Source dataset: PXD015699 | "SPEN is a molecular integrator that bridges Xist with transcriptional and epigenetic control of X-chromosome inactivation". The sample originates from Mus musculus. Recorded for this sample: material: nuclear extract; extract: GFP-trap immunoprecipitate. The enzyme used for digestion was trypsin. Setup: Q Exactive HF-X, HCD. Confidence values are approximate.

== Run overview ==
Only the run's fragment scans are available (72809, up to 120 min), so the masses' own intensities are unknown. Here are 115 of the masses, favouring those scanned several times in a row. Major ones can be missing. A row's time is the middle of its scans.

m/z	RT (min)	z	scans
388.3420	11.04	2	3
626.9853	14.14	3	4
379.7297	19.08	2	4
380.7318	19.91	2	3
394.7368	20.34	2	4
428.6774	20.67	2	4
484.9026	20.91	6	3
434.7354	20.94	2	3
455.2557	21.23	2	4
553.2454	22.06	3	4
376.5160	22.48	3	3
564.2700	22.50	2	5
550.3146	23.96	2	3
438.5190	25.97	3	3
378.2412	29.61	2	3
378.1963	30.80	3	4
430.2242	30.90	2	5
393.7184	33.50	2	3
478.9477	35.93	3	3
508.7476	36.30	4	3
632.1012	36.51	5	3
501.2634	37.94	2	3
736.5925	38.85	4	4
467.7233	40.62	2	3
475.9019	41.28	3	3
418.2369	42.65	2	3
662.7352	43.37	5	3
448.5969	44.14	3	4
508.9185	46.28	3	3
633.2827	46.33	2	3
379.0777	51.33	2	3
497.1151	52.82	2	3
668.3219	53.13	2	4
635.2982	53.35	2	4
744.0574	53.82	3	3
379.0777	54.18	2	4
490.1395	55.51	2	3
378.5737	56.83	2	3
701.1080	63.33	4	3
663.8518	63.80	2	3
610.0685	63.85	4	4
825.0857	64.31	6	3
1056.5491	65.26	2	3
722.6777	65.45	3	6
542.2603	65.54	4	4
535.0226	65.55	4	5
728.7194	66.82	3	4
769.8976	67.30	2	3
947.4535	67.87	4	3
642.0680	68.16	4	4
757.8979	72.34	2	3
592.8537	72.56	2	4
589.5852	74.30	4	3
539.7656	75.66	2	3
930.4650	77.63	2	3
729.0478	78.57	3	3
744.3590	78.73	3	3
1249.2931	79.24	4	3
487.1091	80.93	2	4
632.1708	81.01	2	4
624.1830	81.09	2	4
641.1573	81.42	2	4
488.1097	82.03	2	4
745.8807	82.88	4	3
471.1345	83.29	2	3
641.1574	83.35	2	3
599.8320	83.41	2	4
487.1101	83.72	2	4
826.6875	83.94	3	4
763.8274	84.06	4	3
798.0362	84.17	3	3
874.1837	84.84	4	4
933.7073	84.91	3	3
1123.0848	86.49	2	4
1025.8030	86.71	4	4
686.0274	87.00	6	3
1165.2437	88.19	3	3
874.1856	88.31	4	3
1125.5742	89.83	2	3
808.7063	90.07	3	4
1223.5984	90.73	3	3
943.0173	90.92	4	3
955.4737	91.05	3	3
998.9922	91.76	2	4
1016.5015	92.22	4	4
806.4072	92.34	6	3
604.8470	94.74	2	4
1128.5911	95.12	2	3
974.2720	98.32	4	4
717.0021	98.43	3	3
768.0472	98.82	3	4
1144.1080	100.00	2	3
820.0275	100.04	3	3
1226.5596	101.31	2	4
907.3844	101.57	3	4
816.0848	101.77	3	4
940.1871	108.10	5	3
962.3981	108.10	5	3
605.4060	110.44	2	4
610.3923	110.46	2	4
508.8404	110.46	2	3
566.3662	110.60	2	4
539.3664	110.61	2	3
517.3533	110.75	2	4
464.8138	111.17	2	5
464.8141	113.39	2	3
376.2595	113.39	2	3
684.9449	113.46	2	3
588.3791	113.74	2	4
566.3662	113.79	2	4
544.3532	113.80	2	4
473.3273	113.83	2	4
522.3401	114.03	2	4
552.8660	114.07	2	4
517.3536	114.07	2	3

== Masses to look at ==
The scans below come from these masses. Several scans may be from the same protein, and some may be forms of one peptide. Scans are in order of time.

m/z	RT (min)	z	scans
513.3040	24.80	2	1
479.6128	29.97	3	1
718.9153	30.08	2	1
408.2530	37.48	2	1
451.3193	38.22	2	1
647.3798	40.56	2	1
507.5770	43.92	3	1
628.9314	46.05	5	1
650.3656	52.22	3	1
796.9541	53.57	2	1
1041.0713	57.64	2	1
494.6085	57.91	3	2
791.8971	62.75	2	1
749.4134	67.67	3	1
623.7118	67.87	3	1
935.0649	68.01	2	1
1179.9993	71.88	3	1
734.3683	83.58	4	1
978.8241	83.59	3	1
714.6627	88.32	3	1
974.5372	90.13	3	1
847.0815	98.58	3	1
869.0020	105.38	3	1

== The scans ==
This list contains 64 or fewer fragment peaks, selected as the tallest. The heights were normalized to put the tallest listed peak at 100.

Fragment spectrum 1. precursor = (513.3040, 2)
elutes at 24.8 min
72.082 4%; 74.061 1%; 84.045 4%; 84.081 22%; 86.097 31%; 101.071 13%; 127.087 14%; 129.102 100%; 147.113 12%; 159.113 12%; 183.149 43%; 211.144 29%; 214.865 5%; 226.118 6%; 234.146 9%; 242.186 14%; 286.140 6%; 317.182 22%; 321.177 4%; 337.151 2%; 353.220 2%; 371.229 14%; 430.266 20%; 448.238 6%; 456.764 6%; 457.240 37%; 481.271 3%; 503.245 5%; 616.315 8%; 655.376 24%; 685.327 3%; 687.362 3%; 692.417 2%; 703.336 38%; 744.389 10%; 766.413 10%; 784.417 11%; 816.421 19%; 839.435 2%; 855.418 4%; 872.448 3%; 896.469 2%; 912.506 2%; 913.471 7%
Peptide candidates:
* LKEPQPVSK (0.99)
From: Zinc finger protein 532 (Znf532, Q6NXK2)
Interpreted peaks: 72.082 immonium V; 84.045 immonium E-H2O; 84.081 immonium K-NH3; 86.097 immonium L/I; 101.071 immonium Q; 129.102 y1-H2O; 147.113 y1; 234.146 y2; 242.186 b2; 353.220 b3-H2O; 371.229 b3; 430.266 y4; 456.764 y8^2+; 655.376 y6; 766.413 y7-H2O; 784.417 y7; 912.506 y8
Looks chimeric with: LPISASHSSK [z=2] - 211.144 b2; 321.177 y3; 703.336 y7; 816.421 y8; 913.471 y9

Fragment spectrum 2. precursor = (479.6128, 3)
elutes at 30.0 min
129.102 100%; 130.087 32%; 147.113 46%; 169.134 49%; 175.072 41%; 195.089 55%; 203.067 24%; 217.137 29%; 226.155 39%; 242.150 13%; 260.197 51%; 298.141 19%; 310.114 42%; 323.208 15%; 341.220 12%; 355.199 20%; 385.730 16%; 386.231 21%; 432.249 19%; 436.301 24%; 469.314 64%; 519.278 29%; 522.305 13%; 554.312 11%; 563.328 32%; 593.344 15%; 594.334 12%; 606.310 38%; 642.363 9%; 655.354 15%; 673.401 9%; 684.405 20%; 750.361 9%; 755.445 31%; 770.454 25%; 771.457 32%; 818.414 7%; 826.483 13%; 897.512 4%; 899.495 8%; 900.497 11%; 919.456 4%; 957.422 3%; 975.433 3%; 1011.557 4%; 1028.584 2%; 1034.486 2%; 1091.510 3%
Peptide candidates:
* QAIINAAASQPPKK (0.98)
From: Zinc finger protein 532 (Znf532, Q6NXK2)
Interpreted peaks: 129.102 y1-H2O; 130.087 y1-NH3; 147.113 y1; 323.208 int(PPK); 341.220 int(IIN); 469.314 y4; 522.305 b5-H2O; 554.312 y11-NH3^2+; 593.344 b6-H2O; 594.334 b6-NH3; 684.405 y6; 755.445 y7; 826.483 y8; 897.512 y9; 1011.557 y10

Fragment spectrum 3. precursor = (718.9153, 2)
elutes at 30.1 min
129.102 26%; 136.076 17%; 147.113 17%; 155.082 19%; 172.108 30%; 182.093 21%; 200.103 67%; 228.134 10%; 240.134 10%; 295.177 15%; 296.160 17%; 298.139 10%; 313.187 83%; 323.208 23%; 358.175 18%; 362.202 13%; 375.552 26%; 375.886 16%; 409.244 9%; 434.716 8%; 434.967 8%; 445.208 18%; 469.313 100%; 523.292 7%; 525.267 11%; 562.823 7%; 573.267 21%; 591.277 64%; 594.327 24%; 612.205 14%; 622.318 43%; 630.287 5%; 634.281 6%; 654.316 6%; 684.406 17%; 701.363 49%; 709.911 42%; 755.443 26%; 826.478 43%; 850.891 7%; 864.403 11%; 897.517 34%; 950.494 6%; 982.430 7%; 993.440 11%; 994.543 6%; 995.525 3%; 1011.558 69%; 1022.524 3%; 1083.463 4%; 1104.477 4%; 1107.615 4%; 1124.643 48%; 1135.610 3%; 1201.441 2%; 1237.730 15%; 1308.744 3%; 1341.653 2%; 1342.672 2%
The same neutral mass as scan 2, in a different charge state and at about the same time. Shared peaks include that scan's y1, y4, y6, y7, y8, y9 and y10.
Peptide candidates:
* QAIINAAASQPPKK (0.99)
From: Zinc finger protein 532 (Znf532, Q6NXK2)
Interpreted peaks: 129.102 y1-H2O; 147.113 y1; 172.108 a2; 182.093 b2-H2O; 200.103 b2; 228.134 int(IN); 295.177 b3-H2O; 296.160 b3-NH3; 313.187 b3; 323.208 int(PPK); 358.175 int(AASQ); 409.244 b4-NH3; 469.313 y4; 523.292 b5-NH3; 562.823 y11^2+; 594.327 b6-NH3; 684.406 y6; 709.911 precursor-H2O^2+; 755.443 y7; 826.478 y8; 897.517 y9; 1011.558 y10; 1107.615 y11-NH3; 1124.643 y11; 1237.730 y12

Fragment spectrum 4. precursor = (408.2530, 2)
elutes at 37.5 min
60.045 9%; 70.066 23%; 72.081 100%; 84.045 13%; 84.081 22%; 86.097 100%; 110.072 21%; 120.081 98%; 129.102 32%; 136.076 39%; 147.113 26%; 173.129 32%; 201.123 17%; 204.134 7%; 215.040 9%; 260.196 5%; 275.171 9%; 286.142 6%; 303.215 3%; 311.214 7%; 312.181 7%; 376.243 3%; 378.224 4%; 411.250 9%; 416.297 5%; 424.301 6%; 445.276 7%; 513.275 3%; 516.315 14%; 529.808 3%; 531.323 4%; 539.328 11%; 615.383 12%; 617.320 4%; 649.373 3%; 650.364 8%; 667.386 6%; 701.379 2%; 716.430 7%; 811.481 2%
Peptide candidates:
* VTVAGLAGK (0.99)
From: Parkinson disease protein 7 homolog (Park7, Q99LX0)
Interpreted peaks: 72.081 immonium V; 84.081 immonium K-NH3; 86.097 immonium L/I; 129.102 y1-H2O; 147.113 y1; 173.129 a2; 201.123 b2; 204.134 y2; 275.171 y3; 445.276 y5; 516.315 y6; 615.383 y7; 716.430 y8

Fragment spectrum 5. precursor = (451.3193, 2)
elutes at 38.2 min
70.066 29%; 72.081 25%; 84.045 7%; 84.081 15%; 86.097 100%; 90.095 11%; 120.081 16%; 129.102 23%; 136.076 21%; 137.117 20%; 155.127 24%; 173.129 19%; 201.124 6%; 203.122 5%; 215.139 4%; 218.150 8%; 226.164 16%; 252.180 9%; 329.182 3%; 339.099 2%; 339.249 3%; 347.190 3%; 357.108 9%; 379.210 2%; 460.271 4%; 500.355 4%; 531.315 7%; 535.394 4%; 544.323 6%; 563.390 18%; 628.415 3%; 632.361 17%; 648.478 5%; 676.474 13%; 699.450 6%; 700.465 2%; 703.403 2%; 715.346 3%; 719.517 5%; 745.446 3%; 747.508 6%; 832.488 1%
Peptide candidates:
* R[+10.0083]ALVILAK[+8.0142] (0.30)
From: Parkinson disease protein 7 homolog (Park7, Q99LX0), if the peptide is right
Interpreted peaks: 72.081 immonium V; 86.097 immonium L/I; 137.117 y1-H2O; 155.127 y1; 226.164 y2; 339.249 y3; 535.394 a5; 563.390 b5; 648.478 a6; 676.474 b6; 719.517 a7; 747.508 b7

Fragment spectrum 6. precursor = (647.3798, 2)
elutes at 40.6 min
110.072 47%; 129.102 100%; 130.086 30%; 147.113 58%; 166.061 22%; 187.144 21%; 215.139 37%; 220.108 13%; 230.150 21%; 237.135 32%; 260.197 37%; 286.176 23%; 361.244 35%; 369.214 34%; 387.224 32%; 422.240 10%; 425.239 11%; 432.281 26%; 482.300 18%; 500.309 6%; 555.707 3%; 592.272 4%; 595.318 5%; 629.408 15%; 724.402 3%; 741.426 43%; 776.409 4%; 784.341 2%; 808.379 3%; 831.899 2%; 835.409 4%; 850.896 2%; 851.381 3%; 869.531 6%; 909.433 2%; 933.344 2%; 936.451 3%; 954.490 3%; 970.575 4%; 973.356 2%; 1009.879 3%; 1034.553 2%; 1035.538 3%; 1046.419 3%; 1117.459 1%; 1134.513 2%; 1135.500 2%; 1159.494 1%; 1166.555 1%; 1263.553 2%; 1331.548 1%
Peptide candidates:
* [-17.0265]-QVLTKPQQQIK (0.99)
From: Zinc finger protein 532 (Znf532, Q6NXK2)
Interpreted peaks: 129.102 y1-H2O; 130.086 y1-NH3; 147.113 y1; 260.197 y2; 425.239 b4; 595.318 int(PQQQI); 724.402 y6-NH3; 741.426 y6; 970.575 y8

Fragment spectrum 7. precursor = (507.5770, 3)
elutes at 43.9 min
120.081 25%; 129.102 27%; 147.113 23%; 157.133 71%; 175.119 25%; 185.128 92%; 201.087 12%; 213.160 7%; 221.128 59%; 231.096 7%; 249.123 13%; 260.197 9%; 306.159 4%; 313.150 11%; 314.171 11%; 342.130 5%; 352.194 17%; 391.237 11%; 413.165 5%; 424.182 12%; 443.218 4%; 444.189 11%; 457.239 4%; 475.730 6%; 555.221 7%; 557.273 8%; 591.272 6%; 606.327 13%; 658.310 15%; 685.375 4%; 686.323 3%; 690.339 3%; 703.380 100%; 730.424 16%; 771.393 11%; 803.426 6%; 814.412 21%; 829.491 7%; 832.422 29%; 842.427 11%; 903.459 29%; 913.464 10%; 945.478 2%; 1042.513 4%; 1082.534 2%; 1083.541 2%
Peptide candidates:
* TFETEAALNTHMR (0.99)
From: Zinc finger protein 532 (Znf532, Q6NXK2)
Interpreted peaks: 120.081 immonium F; 175.119 y1; 221.128 a2; 249.123 b2; 306.159 y2; 443.218 y3; 457.239 y8^2+; 658.310 y5; 771.393 y6; 842.427 y7; 913.464 y8; 1042.513 y9

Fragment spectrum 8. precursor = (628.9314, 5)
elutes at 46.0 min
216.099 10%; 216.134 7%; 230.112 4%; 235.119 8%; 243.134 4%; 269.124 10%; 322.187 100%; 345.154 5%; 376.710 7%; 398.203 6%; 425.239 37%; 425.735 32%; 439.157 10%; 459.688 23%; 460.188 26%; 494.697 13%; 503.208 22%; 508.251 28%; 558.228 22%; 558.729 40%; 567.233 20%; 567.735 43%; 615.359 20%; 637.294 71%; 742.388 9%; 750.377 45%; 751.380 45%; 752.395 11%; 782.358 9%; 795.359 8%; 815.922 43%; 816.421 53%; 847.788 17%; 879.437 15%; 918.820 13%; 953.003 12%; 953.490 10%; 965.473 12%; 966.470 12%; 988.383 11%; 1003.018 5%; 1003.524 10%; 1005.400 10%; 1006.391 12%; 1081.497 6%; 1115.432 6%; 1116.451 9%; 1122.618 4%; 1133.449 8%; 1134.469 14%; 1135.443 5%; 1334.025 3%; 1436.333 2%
Peptide candidates: unknown

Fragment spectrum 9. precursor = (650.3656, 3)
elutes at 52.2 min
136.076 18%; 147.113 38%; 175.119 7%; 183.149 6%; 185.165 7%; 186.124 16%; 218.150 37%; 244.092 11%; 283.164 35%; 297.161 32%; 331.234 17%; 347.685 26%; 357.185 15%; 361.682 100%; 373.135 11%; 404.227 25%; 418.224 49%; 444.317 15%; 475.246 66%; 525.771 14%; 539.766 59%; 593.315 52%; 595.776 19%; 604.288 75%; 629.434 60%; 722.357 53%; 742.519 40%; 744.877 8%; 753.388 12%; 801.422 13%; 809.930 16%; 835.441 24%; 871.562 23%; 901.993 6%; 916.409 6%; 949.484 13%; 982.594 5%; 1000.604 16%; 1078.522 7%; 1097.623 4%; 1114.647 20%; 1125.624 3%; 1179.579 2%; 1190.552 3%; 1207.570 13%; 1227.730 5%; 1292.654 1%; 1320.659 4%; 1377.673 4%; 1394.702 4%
Peptide candidates:
* AERVHELNEEIGKLLAK (0.99)
From: Putative RNA-binding protein Luc7-like 2 (Luc7l2, Q7TNC4)
Interpreted peaks: 147.113 y1; 186.124 int(GK); 218.150 y2; 244.092 int(NE); 297.161 b5^2+; 331.234 y3; 357.185 b3; 361.682 b6^2+; 373.135 int(NEE); 418.224 b7^2+; 444.317 y4; 475.246 b8^2+; 539.766 b9^2+; 593.315 b5; 595.776 b10-NH3^2+; 604.288 b10^2+; 629.434 y6; 722.357 b6; 742.519 y7; 744.877 b13-NH3^2+; 753.388 b13^2+; 801.422 b14-NH3^2+; 809.930 b14^2+; 835.441 b7; 871.562 y8; 901.993 b16^2+; 949.484 b8; 982.594 y9-H2O; 1000.604 y9; 1078.522 b9; 1097.623 y10-NH3; 1114.647 y10; 1179.579 a10; 1190.552 b10-NH3; 1207.570 b10; 1227.730 y11; 1292.654 a11; 1320.659 b11; 1377.673 b12

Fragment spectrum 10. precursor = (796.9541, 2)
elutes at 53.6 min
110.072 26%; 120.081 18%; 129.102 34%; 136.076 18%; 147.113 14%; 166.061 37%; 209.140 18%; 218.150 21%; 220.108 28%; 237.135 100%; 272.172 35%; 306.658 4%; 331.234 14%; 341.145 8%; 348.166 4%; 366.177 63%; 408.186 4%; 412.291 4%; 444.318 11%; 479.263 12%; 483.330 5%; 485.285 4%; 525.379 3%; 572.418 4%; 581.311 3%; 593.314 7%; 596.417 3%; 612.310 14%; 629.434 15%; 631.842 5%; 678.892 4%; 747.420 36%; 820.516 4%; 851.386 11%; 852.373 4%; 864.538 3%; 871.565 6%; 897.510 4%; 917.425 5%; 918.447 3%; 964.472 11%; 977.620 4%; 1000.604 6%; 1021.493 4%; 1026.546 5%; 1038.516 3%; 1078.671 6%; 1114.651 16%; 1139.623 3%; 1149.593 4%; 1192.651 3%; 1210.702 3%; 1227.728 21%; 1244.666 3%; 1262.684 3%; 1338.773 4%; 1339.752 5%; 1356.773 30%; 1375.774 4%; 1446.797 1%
Against scan 9, this peptide measures about 356.18 Da lighter. Shared peaks include scan 9's y2, y3, y4, y6, y8, y9, y10 and y11. Moved by the same mass: that scan's b5 to 237.135 (b2 here), b6 to 366.177 (b3 here), b7 to 479.263 (b4 here), b10 to 851.386 (b7 here), b11 to 964.472 (b8 here).
Peptide candidates:
* VHELNEEIGKLLAK (0.99)
From: Putative RNA-binding protein Luc7-like 2 (Luc7l2, Q7TNC4) (or a close relative)
Interpreted peaks: 110.072 immonium H; 129.102 y1-H2O; 147.113 y1; 209.140 a2; 218.150 y2; 237.135 b2; 331.234 y3; 348.166 b3-H2O; 366.177 b3; 412.291 int(IGKL); 444.318 y4; 479.263 b4; 572.418 y5; 629.434 y6; 631.842 b11^2+; 678.892 y12^2+; 747.420 y13^2+; 851.386 b7; 871.565 y8; 964.472 b8; 1000.604 y9; 1021.493 b9; 1114.651 y10; 1149.593 b10; 1210.702 y11-NH3; 1227.728 y11; 1244.666 b11-H2O; 1262.684 b11; 1338.773 y12-H2O; 1339.752 y12-NH3; 1356.773 y12; 1446.797 b13

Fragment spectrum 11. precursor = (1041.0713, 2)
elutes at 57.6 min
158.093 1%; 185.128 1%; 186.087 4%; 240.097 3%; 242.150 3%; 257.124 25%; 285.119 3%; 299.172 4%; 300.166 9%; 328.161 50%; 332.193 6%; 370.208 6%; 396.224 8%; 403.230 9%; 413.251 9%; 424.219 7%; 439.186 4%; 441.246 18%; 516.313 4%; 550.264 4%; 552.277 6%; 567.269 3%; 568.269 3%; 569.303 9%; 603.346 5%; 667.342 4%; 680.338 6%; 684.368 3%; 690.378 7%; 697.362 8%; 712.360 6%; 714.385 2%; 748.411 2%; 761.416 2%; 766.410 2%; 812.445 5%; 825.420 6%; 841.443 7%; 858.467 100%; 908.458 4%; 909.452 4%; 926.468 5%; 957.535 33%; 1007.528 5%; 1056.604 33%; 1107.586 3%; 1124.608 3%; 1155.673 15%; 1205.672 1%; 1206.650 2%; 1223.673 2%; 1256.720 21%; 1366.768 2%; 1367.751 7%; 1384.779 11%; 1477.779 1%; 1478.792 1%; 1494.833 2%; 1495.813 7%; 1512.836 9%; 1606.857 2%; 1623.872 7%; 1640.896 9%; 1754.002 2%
Peptide candidates:
* AANAIQQQTVVVPASSLANAK (0.99)
From: Zinc finger protein 532 (Znf532, Q6NXK2)
Interpreted peaks: 158.093 int(AN-CO); 185.128 int(AI); 186.087 int(AN); 240.097 b3-NH3; 242.150 int(IQ); 257.124 b3; 299.172 int(NAI); 300.166 a4; 328.161 b4; 332.193 y3; 370.208 int(IQQ); 403.230 y4; 413.251 a5; 424.219 b5-NH3; 441.246 b5; 516.313 y5; 552.277 b6-NH3; 569.303 b6; 603.346 y6; 680.338 b7-NH3; 690.378 y7; 697.362 b7; 748.411 y15-NH3^2+; 761.416 y8; 812.445 y16-NH3^2+; 825.420 b8; 841.443 y9-NH3; 858.467 y9; 908.458 b9-H2O; 926.468 b9; 957.535 y10; 1007.528 b10-H2O; 1056.604 y11; 1107.586 b11-NH3; 1124.608 b11; 1155.673 y12; 1205.672 b12-H2O; 1206.650 b12-NH3; 1223.673 b12; 1256.720 y13; 1366.768 y14-H2O; 1367.751 y14-NH3; 1384.779 y14; 1478.792 b15; 1494.833 y15-H2O; 1495.813 y15-NH3; 1512.836 y15; 1623.872 y16-NH3; 1640.896 y16

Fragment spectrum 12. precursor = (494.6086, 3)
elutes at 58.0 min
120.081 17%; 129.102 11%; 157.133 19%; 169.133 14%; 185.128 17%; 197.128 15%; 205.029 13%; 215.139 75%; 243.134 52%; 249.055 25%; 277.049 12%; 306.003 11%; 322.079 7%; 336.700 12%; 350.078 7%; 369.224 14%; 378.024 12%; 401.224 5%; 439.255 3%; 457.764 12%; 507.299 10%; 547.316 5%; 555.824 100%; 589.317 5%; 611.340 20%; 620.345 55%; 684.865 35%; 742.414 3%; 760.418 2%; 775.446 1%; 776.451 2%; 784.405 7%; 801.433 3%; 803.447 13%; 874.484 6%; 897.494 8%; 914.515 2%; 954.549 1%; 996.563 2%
Peptide candidates:
* LEEPVLEFRPPR (0.99)
From: Zinc finger protein 532 (Znf532, Q6NXK2)
Interpreted peaks: 120.081 immonium F; 169.133 int(PV-CO); 197.128 int(PV); 215.139 a2; 243.134 b2; 336.700 y5^2+; 369.224 y3; 401.224 y6^2+; 439.255 int(EPVL); 457.764 y7^2+; 507.299 y8^2+; 547.316 y9-NH3^2+; 555.824 y9^2+; 611.340 y10-H2O^2+; 620.345 y10^2+; 684.865 y11^2+; 784.405 y6-NH3; 801.433 y6; 897.494 y7-NH3; 914.515 y7; 996.563 y8-NH3

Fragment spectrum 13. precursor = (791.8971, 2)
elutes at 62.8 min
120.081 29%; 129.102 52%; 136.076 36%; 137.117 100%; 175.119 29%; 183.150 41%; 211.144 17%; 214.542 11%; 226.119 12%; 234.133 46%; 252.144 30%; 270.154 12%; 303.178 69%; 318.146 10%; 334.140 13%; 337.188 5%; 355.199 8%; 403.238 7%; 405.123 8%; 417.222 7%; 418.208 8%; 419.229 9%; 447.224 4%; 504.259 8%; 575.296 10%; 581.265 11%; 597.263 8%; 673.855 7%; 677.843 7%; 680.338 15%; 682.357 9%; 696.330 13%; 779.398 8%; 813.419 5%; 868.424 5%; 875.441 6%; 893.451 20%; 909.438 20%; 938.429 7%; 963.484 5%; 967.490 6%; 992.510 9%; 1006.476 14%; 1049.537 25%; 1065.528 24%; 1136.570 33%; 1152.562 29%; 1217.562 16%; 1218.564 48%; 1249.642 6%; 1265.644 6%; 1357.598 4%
Peptide candidates: no peptide assigned

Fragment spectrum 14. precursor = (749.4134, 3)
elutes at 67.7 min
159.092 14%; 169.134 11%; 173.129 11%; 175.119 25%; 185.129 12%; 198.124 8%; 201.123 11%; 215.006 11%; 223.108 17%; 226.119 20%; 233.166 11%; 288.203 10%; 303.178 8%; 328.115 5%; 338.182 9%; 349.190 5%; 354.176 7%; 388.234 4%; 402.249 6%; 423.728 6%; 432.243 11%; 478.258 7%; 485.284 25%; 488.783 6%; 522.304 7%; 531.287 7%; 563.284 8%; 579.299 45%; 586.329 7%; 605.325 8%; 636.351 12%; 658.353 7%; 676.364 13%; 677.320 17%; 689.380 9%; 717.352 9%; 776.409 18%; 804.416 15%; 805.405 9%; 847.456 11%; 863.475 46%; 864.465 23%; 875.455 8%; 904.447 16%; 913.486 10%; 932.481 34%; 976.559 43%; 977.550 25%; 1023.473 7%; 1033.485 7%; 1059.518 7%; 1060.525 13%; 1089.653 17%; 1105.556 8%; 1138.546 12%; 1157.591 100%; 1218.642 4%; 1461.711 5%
Peptide candidates:
* TVHLANLNLLPQGAQATSELR (0.99)
From: Zinc finger protein 532 (Znf532, Q6NXK2)
Interpreted peaks: 173.129 a2; 175.119 y1; 185.129 int(LA); 198.124 int(PQ-CO); 201.123 b2; 226.119 int(PQ); 288.203 y2; 338.182 b3; 354.176 int(PQGA); 423.728 b8-NH3^2+; 432.243 b8^2+; 488.783 b9^2+; 522.304 b5; 579.299 y11^2+; 605.325 y5; 636.351 b6; 658.353 y6-H2O; 676.364 y6; 804.416 y7; 863.475 b8; 875.455 y8; 932.481 y9; 976.559 b9; 1157.591 y11

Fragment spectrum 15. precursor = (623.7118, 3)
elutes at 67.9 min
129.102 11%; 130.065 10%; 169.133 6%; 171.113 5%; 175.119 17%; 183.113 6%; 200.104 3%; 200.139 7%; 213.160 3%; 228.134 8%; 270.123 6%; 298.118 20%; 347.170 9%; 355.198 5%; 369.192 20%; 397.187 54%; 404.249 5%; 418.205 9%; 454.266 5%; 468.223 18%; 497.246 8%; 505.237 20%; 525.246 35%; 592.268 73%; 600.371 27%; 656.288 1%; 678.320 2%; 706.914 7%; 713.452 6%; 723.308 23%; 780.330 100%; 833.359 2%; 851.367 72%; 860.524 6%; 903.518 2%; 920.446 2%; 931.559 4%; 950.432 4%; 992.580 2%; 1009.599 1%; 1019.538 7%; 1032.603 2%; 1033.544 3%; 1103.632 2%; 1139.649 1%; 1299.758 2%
Peptide candidates:
* QVTIKPVATAFLPVSAVK (0.90)
From: Zinc finger protein 532 (Znf532, Q6NXK2)
Interpreted peaks: 129.102 y1-H2O; 200.139 a2; 228.134 b2; 404.249 y4; 600.371 y6; 713.452 y7; 860.524 y8; 931.559 y9; 992.580 b10-NH3; 1009.599 b10; 1032.603 y10; 1103.632 y11; 1139.649 b11-NH3; 1299.758 y13

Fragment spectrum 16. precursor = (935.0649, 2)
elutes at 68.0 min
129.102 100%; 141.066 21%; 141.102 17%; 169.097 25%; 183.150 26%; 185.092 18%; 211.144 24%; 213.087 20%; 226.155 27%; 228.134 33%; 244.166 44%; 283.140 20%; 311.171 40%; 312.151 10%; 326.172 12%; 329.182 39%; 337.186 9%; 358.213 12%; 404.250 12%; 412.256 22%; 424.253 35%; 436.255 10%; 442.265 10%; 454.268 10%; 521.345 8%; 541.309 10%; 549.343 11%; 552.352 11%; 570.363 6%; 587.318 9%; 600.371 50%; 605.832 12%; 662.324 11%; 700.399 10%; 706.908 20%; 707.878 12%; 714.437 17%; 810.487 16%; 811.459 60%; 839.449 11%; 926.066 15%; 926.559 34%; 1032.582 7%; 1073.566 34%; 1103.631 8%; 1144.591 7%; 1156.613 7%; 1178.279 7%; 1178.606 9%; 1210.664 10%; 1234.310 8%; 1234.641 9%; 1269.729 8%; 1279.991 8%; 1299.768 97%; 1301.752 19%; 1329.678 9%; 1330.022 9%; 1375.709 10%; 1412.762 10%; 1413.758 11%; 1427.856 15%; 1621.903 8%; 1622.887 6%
Same neutral mass as scan 15, at another charge and at about the same time. The peaks in common include scan 15's b2, y4, y6 and y13.
Peptide candidates:
* QVTIKPVATAFLPVSAVK (0.90)
From: Zinc finger protein 532 (Znf532, Q6NXK2)
Interpreted peaks: 129.102 y1-H2O; 228.134 b2; 311.171 b3-H2O; 312.151 b3-NH3; 329.182 b3; 358.213 int(FLP); 404.250 y4; 424.253 b4-H2O; 442.265 b4; 454.268 int(PVSAV); 552.352 b5-H2O; 570.363 b5; 587.318 int(PVATAF); 600.371 y6; 714.437 y14^2+; 926.066 precursor-H2O^2+; 1299.768 y13; 1427.856 y14

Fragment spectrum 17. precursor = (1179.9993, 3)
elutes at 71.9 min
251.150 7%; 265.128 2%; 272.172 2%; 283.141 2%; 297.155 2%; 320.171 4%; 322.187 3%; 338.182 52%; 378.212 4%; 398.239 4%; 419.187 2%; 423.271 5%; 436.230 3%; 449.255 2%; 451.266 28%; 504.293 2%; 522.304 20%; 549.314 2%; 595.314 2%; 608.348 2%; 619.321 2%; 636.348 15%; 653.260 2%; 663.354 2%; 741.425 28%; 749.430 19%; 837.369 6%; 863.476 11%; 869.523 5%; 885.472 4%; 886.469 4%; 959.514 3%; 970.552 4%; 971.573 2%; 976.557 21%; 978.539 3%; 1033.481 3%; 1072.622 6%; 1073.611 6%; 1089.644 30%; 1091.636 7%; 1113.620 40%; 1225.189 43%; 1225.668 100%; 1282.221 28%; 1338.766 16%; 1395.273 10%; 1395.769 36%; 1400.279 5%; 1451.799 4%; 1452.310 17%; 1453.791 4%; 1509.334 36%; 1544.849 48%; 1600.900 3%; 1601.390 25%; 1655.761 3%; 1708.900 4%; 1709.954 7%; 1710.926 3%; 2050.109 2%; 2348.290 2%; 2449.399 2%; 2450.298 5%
Compared with scan 14, this peptide measures about 1291.76 Da heavier. Recurring here: scan 14's b3, b5, b6, b8 and b9. Moved by the same mass, divided by the ion's charge: scan 14's y11^2+ to 1225.189 (y22^2+ here).
Peptide candidates:
* TVHLANLNLLPQGAQATSELRQVLTKPQQQIK (0.90)
From: Zinc finger protein 532 (Znf532, Q6NXK2)
Interpreted peaks: 251.150 int(HL); 283.141 int(PQG); 320.171 b3-H2O; 322.187 int(HLA); 338.182 b3; 423.271 a4; 436.230 int(HLAN); 451.266 b4; 504.293 b5-H2O; 522.304 b5; 608.348 a6; 619.321 b6-NH3; 636.348 b6; 741.425 y6; 749.430 b7; 863.476 b8; 869.523 y7; 959.514 b9-NH3; 970.552 y8; 976.557 b9; 1072.622 b10-NH3; 1089.644 b10; 1225.189 y22^2+; 1395.273 y25^2+; 1600.900 y29^2+; 1709.954 y31-H2O^2+

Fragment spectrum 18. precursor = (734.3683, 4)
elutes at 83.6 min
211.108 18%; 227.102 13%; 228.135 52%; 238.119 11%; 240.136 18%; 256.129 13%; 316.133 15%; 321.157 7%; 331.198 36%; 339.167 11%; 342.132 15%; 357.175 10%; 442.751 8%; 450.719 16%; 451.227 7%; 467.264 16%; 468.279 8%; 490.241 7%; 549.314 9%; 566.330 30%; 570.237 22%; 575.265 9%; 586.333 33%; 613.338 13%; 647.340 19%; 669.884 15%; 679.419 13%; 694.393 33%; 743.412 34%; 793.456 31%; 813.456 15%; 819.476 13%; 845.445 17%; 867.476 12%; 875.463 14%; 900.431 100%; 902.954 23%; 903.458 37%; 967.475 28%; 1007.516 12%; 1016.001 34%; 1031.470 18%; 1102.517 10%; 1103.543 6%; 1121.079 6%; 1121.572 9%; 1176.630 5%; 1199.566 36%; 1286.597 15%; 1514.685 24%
Peptide candidates:
* VQPGIAGAVISAPASTPMSPAMPLDEDPSK (0.90)
From: Zinc finger protein 532 (Znf532, Q6NXK2)
Interpreted peaks: 211.108 b2-NH3; 228.135 b2; 238.119 int(SAP-H2O); 240.136 int(APA); 256.129 int(SAP); 316.133 int(PMS); 331.198 y3; 342.132 int(EDP); 357.175 int(PAST); 450.719 y8^2+; 467.264 int(PGIAGA); 566.330 b6; 570.237 int(PLDED); 575.265 y5; 694.393 b8; 793.456 b9; 900.431 y8; 1031.470 y9; 1102.517 y10; 1199.566 y11; 1286.597 y12; 1514.685 y14

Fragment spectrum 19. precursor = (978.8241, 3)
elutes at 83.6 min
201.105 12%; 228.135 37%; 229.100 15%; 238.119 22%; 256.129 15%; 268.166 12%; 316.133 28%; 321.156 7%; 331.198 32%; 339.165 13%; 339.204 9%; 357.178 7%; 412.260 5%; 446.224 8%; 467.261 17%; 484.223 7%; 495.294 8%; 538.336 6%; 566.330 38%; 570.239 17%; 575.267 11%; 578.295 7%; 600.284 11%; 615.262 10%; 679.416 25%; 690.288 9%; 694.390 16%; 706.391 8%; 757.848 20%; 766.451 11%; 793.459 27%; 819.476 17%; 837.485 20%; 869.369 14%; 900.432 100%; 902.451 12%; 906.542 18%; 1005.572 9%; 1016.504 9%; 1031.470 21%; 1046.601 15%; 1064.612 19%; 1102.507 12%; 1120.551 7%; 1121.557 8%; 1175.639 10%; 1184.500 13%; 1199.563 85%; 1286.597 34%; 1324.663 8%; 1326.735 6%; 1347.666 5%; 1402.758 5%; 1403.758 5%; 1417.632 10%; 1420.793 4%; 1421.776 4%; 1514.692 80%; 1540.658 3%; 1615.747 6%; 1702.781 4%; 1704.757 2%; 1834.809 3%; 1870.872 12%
The same neutral mass as scan 18, in a different charge state and at about the same time. Shared peaks include that scan's y3, y5, y8, y9, y10, y11, y12 and y14.
Peptide candidates:
* VQPGIAGAVISAPASTPMSPAMPLDEDPSK (0.99)
From: Zinc finger protein 532 (Znf532, Q6NXK2)
Interpreted peaks: 201.105 int(PM-CO); 228.135 b2; 229.100 int(PM); 238.119 int(SAP-H2O); 256.129 int(SAP); 268.166 int(PGI); 316.133 int(PMS); 331.198 y3; 339.204 int(PGIA); 357.178 int(PAST); 446.224 y4; 467.261 int(PGIAGA); 484.223 int(PMSPA); 495.294 b5; 538.336 a6; 566.330 b6; 570.239 int(PLDED); 575.267 y5; 600.284 y11^2+; 615.262 int(PMSPAM); 690.288 y6; 694.390 b8; 757.848 y14^2+; 793.459 b9; 900.432 y8; 906.542 b10; 1031.470 y9; 1046.601 b12-H2O; 1064.612 b12; 1102.507 y10; 1199.563 y11; 1286.597 y12; 1402.758 b16-H2O; 1403.758 b16-NH3; 1417.632 y13; 1420.793 b16; 1514.692 y14; 1615.747 y15; 1702.781 y16; 1870.872 y18

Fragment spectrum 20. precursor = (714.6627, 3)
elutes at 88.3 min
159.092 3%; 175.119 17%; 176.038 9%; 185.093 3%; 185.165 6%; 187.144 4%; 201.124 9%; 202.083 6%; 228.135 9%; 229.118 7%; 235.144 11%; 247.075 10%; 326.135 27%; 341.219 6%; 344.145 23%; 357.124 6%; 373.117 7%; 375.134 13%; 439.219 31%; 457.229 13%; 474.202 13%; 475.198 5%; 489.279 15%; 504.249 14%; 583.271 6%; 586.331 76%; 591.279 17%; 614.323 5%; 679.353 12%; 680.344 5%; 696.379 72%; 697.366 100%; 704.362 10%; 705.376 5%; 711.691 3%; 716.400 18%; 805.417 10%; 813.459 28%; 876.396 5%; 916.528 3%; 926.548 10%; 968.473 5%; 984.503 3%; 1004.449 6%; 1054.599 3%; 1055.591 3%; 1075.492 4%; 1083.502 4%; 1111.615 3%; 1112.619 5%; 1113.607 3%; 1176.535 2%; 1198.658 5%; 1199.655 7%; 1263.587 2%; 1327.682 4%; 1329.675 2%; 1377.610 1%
Peptide candidates:
* AAGYDLFSAYDYTISPMEK (0.90)
From: Deoxyuridine 5'-triphosphate nucleotidohydrolase (Dut, Q9CQ43)
Interpreted peaks: 504.249 y4; 591.279 b6; 704.362 y6; 805.417 y7; 968.473 y8; 1083.502 y9

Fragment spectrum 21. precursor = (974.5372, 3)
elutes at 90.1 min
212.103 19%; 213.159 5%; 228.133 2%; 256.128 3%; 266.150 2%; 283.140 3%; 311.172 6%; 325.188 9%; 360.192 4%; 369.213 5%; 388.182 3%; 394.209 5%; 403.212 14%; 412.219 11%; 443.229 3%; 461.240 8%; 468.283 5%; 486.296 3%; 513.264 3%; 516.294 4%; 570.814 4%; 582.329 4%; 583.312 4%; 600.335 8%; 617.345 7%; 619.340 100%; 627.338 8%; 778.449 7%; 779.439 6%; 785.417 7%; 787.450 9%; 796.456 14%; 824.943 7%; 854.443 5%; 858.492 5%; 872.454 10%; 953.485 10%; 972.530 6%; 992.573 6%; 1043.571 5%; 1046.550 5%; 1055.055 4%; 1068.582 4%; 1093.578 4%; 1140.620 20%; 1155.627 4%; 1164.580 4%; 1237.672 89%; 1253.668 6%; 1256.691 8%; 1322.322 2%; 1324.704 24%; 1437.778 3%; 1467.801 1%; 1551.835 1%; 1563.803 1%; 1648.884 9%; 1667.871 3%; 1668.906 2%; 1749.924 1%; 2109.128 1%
Peptide candidates:
* VLSSVNPVP[+15.9949]VYTPNLSPPANAGITLPMR via the M+1 peak (0.65)
* VLSSVNPVPVYTP[+15.9949]NLSPPANAGITLPMR via the M+1 peak (0.20)
The fragments leave the site open.
From: Zinc finger protein 532 (Znf532, Q6NXK2)
Interpreted peaks, assuming the first: 212.103 int(NP); 213.159 b2; 228.133 int(NL); 266.150 int(PPA); 283.140 int(PAN); 311.172 int(VNP); 325.188 int(PNL); 369.213 b4-H2O; 388.182 int(SSVN); 403.212 y3; 412.219 int(PNLS); 443.229 int(TLPM); 461.240 int(VYTP); 468.283 b5-H2O; 486.296 b5; 516.294 y4; 570.814 y11^2+; 582.329 b6-H2O; 583.312 b6-NH3; 600.335 b6; 617.345 y5; 619.340 y12^2+; 778.449 b8-H2O; 787.450 y7; 796.456 b8; 824.943 y16^2+; 858.492 y8; 972.530 y9; 1043.571 y10; 1140.620 y11; 1237.672 y12; 1324.704 y13; 1437.778 y14; 1551.835 y15; 1648.884 y16; 1749.924 y17

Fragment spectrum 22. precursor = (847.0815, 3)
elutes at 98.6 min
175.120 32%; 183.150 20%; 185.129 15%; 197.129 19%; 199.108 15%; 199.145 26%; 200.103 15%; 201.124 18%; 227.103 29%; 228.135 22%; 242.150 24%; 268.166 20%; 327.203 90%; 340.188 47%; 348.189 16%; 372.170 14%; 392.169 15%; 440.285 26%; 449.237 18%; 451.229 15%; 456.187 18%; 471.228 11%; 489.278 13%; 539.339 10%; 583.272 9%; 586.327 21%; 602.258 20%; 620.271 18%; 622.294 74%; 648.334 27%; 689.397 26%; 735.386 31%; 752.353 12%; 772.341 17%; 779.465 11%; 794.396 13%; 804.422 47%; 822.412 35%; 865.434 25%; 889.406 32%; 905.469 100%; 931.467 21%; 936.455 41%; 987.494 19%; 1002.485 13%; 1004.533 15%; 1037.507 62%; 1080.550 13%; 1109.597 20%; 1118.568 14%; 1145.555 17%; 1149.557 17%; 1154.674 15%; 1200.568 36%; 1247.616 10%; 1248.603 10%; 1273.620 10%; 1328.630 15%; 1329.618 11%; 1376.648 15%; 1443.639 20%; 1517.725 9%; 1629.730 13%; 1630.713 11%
Peptide candidates:
* VVQLPEIMWDQYTNSLGNFER (0.99)
From: ZZ-type zinc finger-containing protein 3 (Zzz3, Q6KAQ7)
Interpreted peaks: 175.120 y1; 199.145 b2; 327.203 b3; 340.188 int(LPE); 440.285 b4; 451.229 y3; 471.228 int(PEIM); 622.294 y5; 735.386 y6; 779.465 b7; 822.412 y7; 936.455 y8; 1037.507 y9; 1200.568 y10; 1328.630 y11; 1443.639 y12; 1629.730 y13

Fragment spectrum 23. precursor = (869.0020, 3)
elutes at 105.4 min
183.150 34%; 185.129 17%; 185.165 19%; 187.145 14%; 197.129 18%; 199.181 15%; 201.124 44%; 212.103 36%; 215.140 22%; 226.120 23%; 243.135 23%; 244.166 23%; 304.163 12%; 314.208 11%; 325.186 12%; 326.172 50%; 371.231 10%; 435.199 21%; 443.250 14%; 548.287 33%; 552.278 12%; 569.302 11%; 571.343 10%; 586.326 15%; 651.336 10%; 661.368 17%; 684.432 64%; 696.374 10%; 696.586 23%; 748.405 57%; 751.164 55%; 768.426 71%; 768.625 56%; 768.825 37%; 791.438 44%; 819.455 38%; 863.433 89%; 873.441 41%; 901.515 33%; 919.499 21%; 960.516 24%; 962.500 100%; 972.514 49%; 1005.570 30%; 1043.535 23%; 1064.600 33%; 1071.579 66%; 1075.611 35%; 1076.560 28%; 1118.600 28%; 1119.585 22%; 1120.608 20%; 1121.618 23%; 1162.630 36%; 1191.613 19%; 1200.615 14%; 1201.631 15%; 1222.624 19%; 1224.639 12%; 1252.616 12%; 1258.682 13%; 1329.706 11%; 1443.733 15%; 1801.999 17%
Peptide candidates: unassigned

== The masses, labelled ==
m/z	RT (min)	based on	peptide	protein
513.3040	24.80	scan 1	LKEPQPVSK	Znf532
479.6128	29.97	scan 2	QAIINAAASQPPKK	Znf532
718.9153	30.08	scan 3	QAIINAAASQPPKK	Znf532
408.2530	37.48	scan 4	VTVAGLAGK	Park7
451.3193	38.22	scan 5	R[+10.0083]ALVILAK[+8.0142] (only a guess)	Park7, if the peptide is right
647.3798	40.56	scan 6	[-17.0265]-QVLTKPQQQIK	Znf532
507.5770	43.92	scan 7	TFETEAALNTHMR	Znf532
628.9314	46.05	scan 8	not assigned	-
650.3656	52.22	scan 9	AERVHELNEEIGKLLAK	Luc7l2
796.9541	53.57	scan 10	VHELNEEIGKLLAK	Luc7l2 (or a close relative)
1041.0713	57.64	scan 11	AANAIQQQTVVVPASSLANAK	Znf532
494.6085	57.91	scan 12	LEEPVLEFRPPR	Znf532
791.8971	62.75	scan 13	not assigned	-
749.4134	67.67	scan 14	TVHLANLNLLPQGAQATSELR	Znf532
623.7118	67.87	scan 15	QVTIKPVATAFLPVSAVK	Znf532
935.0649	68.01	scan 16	QVTIKPVATAFLPVSAVK	Znf532
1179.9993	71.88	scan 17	TVHLANLNLLPQGAQATSELRQVLTKPQQQIK	Znf532
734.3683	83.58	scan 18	VQPGIAGAVISAPASTPMSPAMPLDEDPSK	Znf532
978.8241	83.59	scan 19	VQPGIAGAVISAPASTPMSPAMPLDEDPSK	Znf532
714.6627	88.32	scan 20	AAGYDLFSAYDYTISPMEK	Dut
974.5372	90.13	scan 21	VLSSVNPVP[+15.9949]VYTPNLSPPANAGITLPMR via the M+1 peak (site uncertain)	Znf532
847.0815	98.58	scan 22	VVQLPEIMWDQYTNSLGNFER	Zzz3
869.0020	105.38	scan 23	not assigned	-

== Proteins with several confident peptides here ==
- Scans 1, 2, 3, 6, 7, 11, 12, 14, 15, 16, 17, 18, 19 and 21: 11 peptides of Zinc finger protein 532 (Znf532, Q6NXK2). These scans cover residues 441-458, 495-515, 520-565, 586-613, 716-745, 880-891, 963-971 and 1007-1019 of its 1036 residues.
- Scans 9 and 10: 2 peptides of Putative RNA-binding protein Luc7-like 2 (Luc7l2, Q7TNC4). These scans cover residues 123-139 of its 392 residues. 1 of the peptides could also come from a close relative.